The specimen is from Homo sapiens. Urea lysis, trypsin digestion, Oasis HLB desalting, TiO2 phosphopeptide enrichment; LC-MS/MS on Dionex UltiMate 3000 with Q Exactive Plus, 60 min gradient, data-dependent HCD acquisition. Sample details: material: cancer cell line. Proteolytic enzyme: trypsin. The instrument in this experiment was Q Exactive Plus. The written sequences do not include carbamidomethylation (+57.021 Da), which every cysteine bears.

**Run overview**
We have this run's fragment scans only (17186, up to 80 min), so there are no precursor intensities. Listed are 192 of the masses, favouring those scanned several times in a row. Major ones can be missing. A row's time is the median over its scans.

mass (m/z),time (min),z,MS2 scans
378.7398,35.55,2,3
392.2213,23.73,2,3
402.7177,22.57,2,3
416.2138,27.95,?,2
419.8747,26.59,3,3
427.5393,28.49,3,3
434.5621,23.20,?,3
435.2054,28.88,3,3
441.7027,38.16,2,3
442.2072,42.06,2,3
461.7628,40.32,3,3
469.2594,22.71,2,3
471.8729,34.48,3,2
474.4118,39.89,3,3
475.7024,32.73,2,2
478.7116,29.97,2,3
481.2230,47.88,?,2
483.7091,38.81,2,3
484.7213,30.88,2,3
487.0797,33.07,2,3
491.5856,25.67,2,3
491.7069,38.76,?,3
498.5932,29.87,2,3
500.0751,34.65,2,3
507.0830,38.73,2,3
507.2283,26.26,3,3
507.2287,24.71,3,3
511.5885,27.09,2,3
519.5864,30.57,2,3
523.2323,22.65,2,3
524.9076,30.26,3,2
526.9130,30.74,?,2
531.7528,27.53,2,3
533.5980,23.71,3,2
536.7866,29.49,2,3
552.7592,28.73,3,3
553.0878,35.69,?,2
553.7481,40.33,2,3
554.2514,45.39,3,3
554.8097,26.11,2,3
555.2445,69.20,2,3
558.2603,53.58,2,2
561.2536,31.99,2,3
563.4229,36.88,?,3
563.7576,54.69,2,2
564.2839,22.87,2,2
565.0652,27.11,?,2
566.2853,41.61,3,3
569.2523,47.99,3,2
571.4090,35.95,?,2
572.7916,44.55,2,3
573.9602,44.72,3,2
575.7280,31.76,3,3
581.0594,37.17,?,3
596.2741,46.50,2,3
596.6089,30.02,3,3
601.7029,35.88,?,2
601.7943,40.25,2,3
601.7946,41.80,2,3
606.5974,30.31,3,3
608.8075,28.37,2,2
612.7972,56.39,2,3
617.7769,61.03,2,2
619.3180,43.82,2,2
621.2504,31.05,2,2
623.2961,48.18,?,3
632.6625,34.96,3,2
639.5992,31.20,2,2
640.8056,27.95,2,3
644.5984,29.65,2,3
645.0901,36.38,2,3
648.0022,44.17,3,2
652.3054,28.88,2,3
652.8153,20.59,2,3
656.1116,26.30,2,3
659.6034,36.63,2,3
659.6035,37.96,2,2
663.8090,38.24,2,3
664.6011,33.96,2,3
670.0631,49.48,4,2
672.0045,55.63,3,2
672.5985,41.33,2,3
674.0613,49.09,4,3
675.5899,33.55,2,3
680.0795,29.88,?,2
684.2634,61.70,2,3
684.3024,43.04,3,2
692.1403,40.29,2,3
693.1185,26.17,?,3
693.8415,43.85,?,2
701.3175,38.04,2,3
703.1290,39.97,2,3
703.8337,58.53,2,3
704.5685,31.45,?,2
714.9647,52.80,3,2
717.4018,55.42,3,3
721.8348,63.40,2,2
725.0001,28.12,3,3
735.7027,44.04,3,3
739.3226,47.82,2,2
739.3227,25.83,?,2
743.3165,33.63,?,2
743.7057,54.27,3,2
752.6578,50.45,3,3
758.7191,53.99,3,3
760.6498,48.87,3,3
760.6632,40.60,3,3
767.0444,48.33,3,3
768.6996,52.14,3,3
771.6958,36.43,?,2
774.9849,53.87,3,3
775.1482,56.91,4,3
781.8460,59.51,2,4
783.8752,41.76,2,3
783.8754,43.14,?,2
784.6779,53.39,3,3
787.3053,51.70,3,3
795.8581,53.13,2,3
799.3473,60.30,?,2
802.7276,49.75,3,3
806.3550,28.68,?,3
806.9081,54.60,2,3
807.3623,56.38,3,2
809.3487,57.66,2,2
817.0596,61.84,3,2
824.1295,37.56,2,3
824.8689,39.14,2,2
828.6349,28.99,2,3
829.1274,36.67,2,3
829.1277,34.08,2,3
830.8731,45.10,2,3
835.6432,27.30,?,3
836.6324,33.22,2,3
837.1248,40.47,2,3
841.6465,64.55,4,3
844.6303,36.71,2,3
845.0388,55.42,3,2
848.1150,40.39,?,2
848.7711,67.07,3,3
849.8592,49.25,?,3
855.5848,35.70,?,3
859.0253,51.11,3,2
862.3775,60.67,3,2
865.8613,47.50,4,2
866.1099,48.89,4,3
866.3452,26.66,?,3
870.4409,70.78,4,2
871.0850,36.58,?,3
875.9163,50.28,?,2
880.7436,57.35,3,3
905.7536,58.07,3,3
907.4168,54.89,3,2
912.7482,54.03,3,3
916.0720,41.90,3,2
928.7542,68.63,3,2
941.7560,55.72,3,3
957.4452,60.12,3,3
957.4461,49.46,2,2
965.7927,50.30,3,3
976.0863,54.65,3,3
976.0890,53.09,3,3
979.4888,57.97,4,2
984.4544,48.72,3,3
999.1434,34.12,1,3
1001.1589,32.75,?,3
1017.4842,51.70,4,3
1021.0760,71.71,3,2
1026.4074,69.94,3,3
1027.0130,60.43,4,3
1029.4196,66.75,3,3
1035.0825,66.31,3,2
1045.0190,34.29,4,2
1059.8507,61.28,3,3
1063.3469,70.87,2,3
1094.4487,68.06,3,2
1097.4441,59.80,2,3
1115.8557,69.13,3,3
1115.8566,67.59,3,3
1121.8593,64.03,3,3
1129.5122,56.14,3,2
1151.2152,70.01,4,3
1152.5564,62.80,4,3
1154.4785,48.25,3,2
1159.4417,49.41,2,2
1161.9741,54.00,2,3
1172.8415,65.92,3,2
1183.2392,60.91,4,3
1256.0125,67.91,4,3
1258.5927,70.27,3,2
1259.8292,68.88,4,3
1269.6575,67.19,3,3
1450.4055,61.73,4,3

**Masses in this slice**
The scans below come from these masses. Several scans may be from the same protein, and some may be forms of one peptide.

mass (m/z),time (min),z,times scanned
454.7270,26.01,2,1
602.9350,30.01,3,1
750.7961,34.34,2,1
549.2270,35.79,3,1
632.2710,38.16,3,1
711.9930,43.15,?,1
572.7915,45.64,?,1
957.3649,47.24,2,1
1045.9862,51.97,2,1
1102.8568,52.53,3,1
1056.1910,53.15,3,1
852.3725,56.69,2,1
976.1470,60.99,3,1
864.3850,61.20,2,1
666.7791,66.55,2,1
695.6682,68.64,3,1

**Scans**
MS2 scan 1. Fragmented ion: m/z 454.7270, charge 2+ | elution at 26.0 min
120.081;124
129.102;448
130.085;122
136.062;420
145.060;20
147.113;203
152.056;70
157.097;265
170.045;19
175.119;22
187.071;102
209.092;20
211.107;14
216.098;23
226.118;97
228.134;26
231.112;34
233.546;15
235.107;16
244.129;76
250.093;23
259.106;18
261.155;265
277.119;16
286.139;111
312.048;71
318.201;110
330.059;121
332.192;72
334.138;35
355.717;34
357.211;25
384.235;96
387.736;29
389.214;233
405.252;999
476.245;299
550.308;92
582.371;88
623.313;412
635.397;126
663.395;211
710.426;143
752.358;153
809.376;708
Interpreted peaks:
y1 +K	147.113
y2 +N	261.155
y3 +A	332.192
y4 +G	389.214
y5 +S	476.245
y6 +F	623.313
y7 +E	752.358
y8 +G	809.376
b2 +VG	157.097
b3 +E	286.139
y1-17	130.085
y2-17	244.129
a2	129.102
internal SG	145.060
internal GE	187.071
internal SGA	216.098
internal FS	235.107
internal EF-18	259.106
internal EF	277.119
internal GEF	334.138
immonium F	120.081
Ranking:
1. VGEFSGANK (near certain)
Protein: Thioredoxin (TXN, P10599)

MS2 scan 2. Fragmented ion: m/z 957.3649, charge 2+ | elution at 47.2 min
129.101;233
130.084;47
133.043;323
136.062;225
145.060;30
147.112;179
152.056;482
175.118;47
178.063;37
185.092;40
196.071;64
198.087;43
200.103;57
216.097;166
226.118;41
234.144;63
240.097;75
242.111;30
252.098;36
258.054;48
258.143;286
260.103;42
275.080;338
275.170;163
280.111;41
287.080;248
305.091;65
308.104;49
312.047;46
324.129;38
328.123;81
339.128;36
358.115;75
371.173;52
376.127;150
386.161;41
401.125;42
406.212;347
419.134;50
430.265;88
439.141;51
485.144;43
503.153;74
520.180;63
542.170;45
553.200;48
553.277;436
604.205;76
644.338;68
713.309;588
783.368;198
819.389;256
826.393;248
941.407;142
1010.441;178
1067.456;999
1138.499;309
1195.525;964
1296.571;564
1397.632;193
Interpreted peaks:
y1 +K	147.112
y2 +Q	275.170
y3 +M	406.212
y4 +F	553.277
y5 +C	713.309
y6 +I	826.393
y7 +D	941.407
b2 +GS	145.060
b3 +C	305.091
b4 +N	419.134
b5 +T	520.180
y1-18	129.101
y1-17	130.084
y2-17	258.143
y8-98	1010.441
y9-98	1067.456
y10-98	1138.499
y11-98	1195.525
y12-98	1296.571
y13-98	1397.632
b3-18	287.080
b4-18	401.125
b5-17	503.153
b6-17	604.205
internal NT-18	198.087
internal NT	216.097
internal MQ	260.103
internal CN	275.080
internal CF-28	280.111
internal CF	308.104
internal CNT-18	358.115
internal CNT	376.127
immonium C(cam)	133.043
Ranking:
1. GSCNTTGAGS(ph)DICFMQK (near certain)
Protein: Plakophilin-1 (PKP1, Q13835)

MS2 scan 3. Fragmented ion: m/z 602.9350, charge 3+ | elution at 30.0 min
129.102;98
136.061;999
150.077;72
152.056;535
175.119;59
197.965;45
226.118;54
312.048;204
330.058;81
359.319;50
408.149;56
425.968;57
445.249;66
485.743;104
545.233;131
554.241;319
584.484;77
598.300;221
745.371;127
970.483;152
Interpreted peaks:
y1 +R	175.119
y4 +GVN	445.249
y6 +YH	745.371
y9 +GPA	970.483
y9^2	485.743
y11^2 +PQ	598.300
internal GPA	226.118
Ranking:
1. QSTGS(ph)APQGPAYHGVNR (toss-up)
2. QS(ph)TGSAPQGPAYHGVNR (long shot)
3. QST(ph)GSAPQGPAYHGVNR (long shot)
Positional isomers that this scan does not fully resolve.
Protein: AT-rich interactive domain-containing protein 1A (ARID1A, O14497)

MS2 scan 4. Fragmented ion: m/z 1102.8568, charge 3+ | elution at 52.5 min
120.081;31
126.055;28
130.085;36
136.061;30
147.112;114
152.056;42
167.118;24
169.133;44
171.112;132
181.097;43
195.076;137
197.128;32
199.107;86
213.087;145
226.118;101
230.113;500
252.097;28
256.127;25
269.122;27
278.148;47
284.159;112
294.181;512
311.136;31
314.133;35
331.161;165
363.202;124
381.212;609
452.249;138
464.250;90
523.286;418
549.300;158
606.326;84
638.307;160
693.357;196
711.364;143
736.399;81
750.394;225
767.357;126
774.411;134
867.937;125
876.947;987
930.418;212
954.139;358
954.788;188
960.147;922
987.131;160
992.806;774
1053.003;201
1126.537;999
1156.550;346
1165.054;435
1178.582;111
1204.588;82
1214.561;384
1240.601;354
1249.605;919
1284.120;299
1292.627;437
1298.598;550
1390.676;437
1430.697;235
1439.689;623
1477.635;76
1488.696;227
Interpreted peaks:
y1 +K	147.112
y2 +F	294.181
y3 +S	381.212
y4 +A	452.249
y5 +A	523.286
y6 +D	638.307
y7 +E	767.357
y8 +Y	930.418
y10 +PV	1126.537
y21^2	1214.561
y23^2 +PA	1298.598
y27^2	1488.696
y27^3	992.806
b2 +TQ	230.113
b3 +T	331.161
b7	711.364
y1-17	130.085
y3-18	363.202
y19-98^2	1053.003
y23-98^2	1249.605
b2-17	213.087
b3-17	314.133
b6-18	606.326
b7-18	693.357
internal PV-28	169.133
internal TP-28	171.112
internal TP-18	181.097
internal PV	197.128
internal TP	199.107
internal PQ	226.118
internal SPA	256.127
internal PVS	284.159
internal PPVSPA	549.300
immonium F	120.081
Ranking:
1. TQTPPVSPAPQPTEERLPSS(ph)PVYEDAASFK (likely)
2. TQTPPVSPAPQPTEERLPS(ph)SPVYEDAASFK (long shot)
Positional isomers that this scan does not fully resolve.
Protein: Src substrate cortactin (CTTN, Q14247)

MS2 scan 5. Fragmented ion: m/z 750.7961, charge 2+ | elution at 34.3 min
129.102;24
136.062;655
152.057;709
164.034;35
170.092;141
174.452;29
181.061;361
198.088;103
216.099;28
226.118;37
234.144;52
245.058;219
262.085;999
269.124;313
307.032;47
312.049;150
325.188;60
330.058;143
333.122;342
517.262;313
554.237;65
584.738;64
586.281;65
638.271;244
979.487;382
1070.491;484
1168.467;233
Interpreted peaks:
y2 +SK	234.144
y5 +PGE	517.262
y11	1168.467
y11^2	584.738
b2 +NM(ox)	262.085
b3 +A	333.122
y1-18	129.102
y6-98	586.281
y11-98	1070.491
b2-64	198.088
b2-17	245.058
b3-64	269.124
internal APG	226.118
internal PGAV	325.188
Ranking:
1. NM(ox)APGAVCS(ph)PGESK (very likely)
Protein: 182 kDa tankyrase-1-binding protein (TNKS1BP1, Q9C0C2)

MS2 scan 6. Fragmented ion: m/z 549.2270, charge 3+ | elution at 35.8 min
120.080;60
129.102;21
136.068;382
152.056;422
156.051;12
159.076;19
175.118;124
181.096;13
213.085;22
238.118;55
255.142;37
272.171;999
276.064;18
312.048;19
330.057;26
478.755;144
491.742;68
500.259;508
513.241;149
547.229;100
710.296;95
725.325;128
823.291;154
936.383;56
Interpreted peaks:
y1 +R	175.118
y2 +P	272.171
y4 +CD	547.229
y5 +Y	710.296
b2 +AS	159.076
b7	823.291
b8 +L	936.383
y2-17	255.142
b5-98	513.241
b7-98	725.325
internal PD	213.085
internal CD	276.064
Ranking:
1. ASRS(ph)EPDLYCDPR (very likely)
2. AS(ph)RSEPDLYCDPR (long shot)
Positional isomers that this scan does not fully resolve.
Protein: Plakophilin-1 (PKP1, Q13835)

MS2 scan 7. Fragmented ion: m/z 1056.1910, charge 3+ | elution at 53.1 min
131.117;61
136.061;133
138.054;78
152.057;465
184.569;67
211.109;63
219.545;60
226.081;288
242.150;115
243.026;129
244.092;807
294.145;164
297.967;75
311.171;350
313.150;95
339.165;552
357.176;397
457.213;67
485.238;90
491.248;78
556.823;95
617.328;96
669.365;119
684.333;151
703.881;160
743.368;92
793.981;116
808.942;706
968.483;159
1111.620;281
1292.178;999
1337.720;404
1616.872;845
Interpreted peaks:
y5	617.328
y9	1111.620
y11 +PE	1337.720
y11^2	669.365
b2 +EN	244.092
b3 +L	357.176
b4 +Q	485.238
y12-98^2	703.881
y14-98	1616.872
y14-98^2	808.942
b2-18	226.081
b3-18	339.165
internal LQ	242.150
internal PQS	313.150
Ranking:
1. ENLQPQSSGVQGQVPIS(ph)PEPLQRPEMLK (very likely)
Protein: CUE domain-containing protein 2 (CUEDC2, Q9H467)

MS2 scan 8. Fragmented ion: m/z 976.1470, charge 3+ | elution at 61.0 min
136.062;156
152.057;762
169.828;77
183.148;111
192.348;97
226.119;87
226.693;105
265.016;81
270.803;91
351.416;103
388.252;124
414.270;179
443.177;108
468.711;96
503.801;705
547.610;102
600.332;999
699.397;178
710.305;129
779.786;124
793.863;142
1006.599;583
Interpreted peaks:
y3 +IQK	388.252
y5 +PD	600.332
y6 +V	699.397
y9 +PPI	1006.599
y9^2	503.801
b4	443.177
b7-18	710.305
Ranking:
1. SPEEPSTPGTVVSS(ph)PSISTPPIVPDIQK (long shot)
2. SPEEPST(ph)PGTVVSSPSISTPPIVPDIQK (long shot)
3. SPEEPSTPGTVVSSPS(ph)ISTPPIVPDIQK (long shot)
4. SPEEPSTPGTVVSSPSIS(ph)TPPIVPDIQK (long shot)
Positional isomers that this scan does not fully resolve.
Protein: Pre-mRNA cleavage complex 2 protein Pcf11 (PCF11, O94913), if the peptide is right

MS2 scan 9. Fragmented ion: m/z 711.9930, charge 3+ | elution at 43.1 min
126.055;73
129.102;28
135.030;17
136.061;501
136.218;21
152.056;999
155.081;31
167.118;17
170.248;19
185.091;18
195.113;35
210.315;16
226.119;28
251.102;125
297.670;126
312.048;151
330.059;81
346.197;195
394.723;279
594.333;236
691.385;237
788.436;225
Interpreted peaks:
y5	594.333
y5^2	297.670
y6 +P	691.385
y6^2	346.197
y7 +P	788.436
y7^2	394.723
a2	251.102
internal PG	155.081
internal PP-28	167.118
internal PS	185.091
internal PP	195.113
internal PQ	226.119
Ranking:
1. DYEPPSPS(ph)PAPGAPPPPPQR (long shot)
2. DYEPPS(ph)PSPAPGAPPPPPQR (long shot)
3. DY(ph)EPPSPSPAPGAPPPPPQR (long shot)
Positional isomers that this scan does not fully resolve.
Protein: Afadin (AFDN, P55196), if the peptide is right

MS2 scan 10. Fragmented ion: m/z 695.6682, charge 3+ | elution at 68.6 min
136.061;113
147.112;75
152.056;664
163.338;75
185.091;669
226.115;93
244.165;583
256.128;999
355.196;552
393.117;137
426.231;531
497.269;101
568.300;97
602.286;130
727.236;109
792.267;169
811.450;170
Interpreted peaks:
y1 +K	147.112
y2 +P	244.165
y7	811.450
y10^2 +PQS(ph)	602.286
b2 +(ac)-AA	185.091
b3 +A	256.128
b4 +V	355.196
b5 +A	426.231
b6 +A	497.269
b7 +A	568.300
internal PQ	226.115
internal PQS(ph)	393.117
Ranking:
1. (ac)-AAAVAAAGAGEPQS(ph)PDELLPK (near certain)
Protein: Mitochondrial import receptor subunit TOM22 homolog (TOMM22, Q9NS69)

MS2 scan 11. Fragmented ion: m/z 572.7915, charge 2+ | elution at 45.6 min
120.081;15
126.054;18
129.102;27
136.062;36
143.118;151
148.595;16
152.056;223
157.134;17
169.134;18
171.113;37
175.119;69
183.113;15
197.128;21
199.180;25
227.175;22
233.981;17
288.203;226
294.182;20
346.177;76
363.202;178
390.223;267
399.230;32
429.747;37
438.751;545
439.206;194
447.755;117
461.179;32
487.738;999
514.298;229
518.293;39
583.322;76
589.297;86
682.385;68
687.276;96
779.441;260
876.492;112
Interpreted peaks:
y1 +R	175.119
y2 +L	288.203
y4 +PE	514.298
y8^2	487.738
b2 +AV	171.113
y3-18	399.230
y5-98	583.322
y6-98	682.385
y7-98	779.441
y7-98^2	390.223
y8-98	876.492
y8-98^2	438.751
a2	143.118
internal VP-28	169.134
internal VP	197.128
internal VPP	294.182
internal PPVS(ph)	461.179
internal PPVS(ph)PE	687.276
Ranking:
1. AVPPVS(ph)PELR (very likely)
Protein: Chromosome alignment-maintaining phosphoprotein 1 (CHAMP1, Q96JM3)

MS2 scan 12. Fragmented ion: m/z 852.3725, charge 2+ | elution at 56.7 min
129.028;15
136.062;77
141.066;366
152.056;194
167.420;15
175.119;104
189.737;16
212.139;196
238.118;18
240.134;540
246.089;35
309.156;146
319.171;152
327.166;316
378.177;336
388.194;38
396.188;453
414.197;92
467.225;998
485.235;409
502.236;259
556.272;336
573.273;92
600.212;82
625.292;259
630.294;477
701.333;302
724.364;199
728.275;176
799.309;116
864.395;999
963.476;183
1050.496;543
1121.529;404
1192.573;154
Interpreted peaks: no ion series assigned
Ranking: none found

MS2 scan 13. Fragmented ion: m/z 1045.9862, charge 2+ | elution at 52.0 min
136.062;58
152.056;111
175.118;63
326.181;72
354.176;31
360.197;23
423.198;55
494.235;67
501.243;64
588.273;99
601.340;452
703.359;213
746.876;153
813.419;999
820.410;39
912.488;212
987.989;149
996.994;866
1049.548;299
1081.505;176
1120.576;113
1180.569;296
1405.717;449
Interpreted peaks:
y1 +R	175.118
y3 +GQ	360.197
y6 +GAL	601.340
y8 +PD	813.419
y9 +V	912.488
y10 +H	1049.548
y11 +A	1120.576
y14 +PST	1405.717
y14^2	703.359
y15^2 +S	746.876
y16^2 +F	820.410
b5-98	354.176
b6-98	501.243
b7-98	588.273
b12-98	1081.505
b13-98	1180.569
prec-98^2	996.994
internal PSTAH	494.235
Ranking:
1. GS(ph)GGLFSPSTAHVPDGALGQR (very likely)
Protein: 182 kDa tankyrase-1-binding protein (TNKS1BP1, Q9C0C2)

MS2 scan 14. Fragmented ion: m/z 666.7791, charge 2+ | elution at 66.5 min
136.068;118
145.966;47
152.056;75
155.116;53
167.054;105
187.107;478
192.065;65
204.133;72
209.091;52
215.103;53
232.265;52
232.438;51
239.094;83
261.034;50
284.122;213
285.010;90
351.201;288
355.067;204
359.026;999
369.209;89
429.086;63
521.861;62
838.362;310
Interpreted peaks:
y2 +GK	204.133
y3 +F	351.201
y7	838.362
b2 +DV	215.103
b3-98	284.122
a2	187.107
Ranking:
1. DVS(ph)LGDWEFGK (near certain)
Protein: 182 kDa tankyrase-1-binding protein (TNKS1BP1, Q9C0C2)

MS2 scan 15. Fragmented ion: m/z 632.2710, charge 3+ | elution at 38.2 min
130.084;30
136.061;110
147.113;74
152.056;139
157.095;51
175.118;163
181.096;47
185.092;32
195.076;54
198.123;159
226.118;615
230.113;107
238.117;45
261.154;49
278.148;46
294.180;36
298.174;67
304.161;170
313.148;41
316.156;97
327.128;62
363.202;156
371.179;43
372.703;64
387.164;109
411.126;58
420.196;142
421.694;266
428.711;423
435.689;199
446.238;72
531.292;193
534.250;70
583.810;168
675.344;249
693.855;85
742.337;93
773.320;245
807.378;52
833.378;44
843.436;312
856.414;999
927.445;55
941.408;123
Interpreted peaks:
y1 +R	175.118
y2 +E	304.161
y4 +TE	534.250
y5^2 +P	316.156
y7 +PQ	856.414
y7^2	428.711
y8 +A	927.445
b2 +TQ	230.113
b3 +T(ph)	411.126
y6-17	742.337
y6-18^2	371.179
y7-17^2	420.196
y13-98^2	693.855
b3-98	313.148
b7-98	773.320
b9-98	941.408
internal PQ-28	198.123
internal PQ	226.118
internal PPV	294.180
Ranking:
1. TQT(ph)PPVS(ph)PAPQPTEER (very likely)
2. T(ph)QTPPVS(ph)PAPQPTEER (long shot)
Positional isomers that this scan does not fully resolve.
Protein: Src substrate cortactin (CTTN, Q14247)

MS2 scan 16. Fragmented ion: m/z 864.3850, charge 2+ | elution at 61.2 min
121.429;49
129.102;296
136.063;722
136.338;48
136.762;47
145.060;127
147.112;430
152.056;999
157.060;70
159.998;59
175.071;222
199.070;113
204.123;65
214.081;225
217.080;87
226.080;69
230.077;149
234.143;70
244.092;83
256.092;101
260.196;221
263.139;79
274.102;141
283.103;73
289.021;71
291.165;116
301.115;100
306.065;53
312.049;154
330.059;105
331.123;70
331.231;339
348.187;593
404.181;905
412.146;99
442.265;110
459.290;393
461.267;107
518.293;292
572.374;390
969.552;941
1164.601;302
Interpreted peaks:
y1 +K	147.112
y2 +L	260.196
y3 +A	331.231
y4 +Q	459.290
y5 +L	572.374
y8 +PNW	969.552
b2 +SS	175.071
y1-18	129.102
y4-17	442.265
b2-18	157.060
b3-18	214.081
b4-18	301.115
internal GSE-18	256.092
internal GSE	274.102
internal GSEG	331.123
Ranking:
1. SSGSEGSS(ph)PNWLQALK (toss-up)
2. SSGSEGS(ph)SPNWLQALK (long shot)
Positional isomers that this scan does not fully resolve.
Protein: 182 kDa tankyrase-1-binding protein (TNKS1BP1, Q9C0C2)

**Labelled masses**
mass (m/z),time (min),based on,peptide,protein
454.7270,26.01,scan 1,VGEFSGANK,TXN
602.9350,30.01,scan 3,QSTGS(ph)APQGPAYHGVNR (site uncertain),ARID1A
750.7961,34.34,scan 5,NM(ox)APGAVCS(ph)PGESK,TNKS1BP1
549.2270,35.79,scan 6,ASRS(ph)EPDLYCDPR (site uncertain),PKP1
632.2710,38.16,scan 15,TQT(ph)PPVS(ph)PAPQPTEER (site uncertain),CTTN
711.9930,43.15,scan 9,DYEPPSPS(ph)PAPGAPPPPPQR (only a guess),"AFDN, if the peptide is right"
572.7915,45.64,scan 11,AVPPVS(ph)PELR,CHAMP1
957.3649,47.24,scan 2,GSCNTTGAGS(ph)DICFMQK,PKP1
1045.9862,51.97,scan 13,GS(ph)GGLFSPSTAHVPDGALGQR,TNKS1BP1
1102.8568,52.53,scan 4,TQTPPVSPAPQPTEERLPSS(ph)PVYEDAASFK (site uncertain),CTTN
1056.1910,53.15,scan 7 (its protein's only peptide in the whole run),ENLQPQSSGVQGQVPIS(ph)PEPLQRPEMLK,CUEDC2 (rests on one peptide)
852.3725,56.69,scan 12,no label,-
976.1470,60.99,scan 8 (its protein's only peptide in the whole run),SPEEPSTPGTVVSS(ph)PSISTPPIVPDIQK (only a guess),"PCF11, if the peptide is right (rests on one peptide)"
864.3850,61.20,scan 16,SSGSEGSS(ph)PNWLQALK (site uncertain),TNKS1BP1
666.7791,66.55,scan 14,DVS(ph)LGDWEFGK,TNKS1BP1
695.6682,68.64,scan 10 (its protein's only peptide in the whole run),(ac)-AAAVAAAGAGEPQS(ph)PDELLPK,TOMM22 (rests on one peptide)

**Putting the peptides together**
- Scans 2 and 6: 2 peptides of Plakophilin-1 (PKP1, Q13835). These scans cover residues 133-149 and 152-164 of its 747 residues.
- Scans 4 and 15: 2 peptides of Src substrate cortactin (CTTN, Q14247). These scans cover residues 399-428 of its 550 residues.
- Scans 5, 13, 14 and 16: 4 peptides of 182 kDa tankyrase-1-binding protein (TNKS1BP1, Q9C0C2). These scans cover residues 880-890, 1023-1043, 1289-1302 and 1708-1723 of its 1729 residues.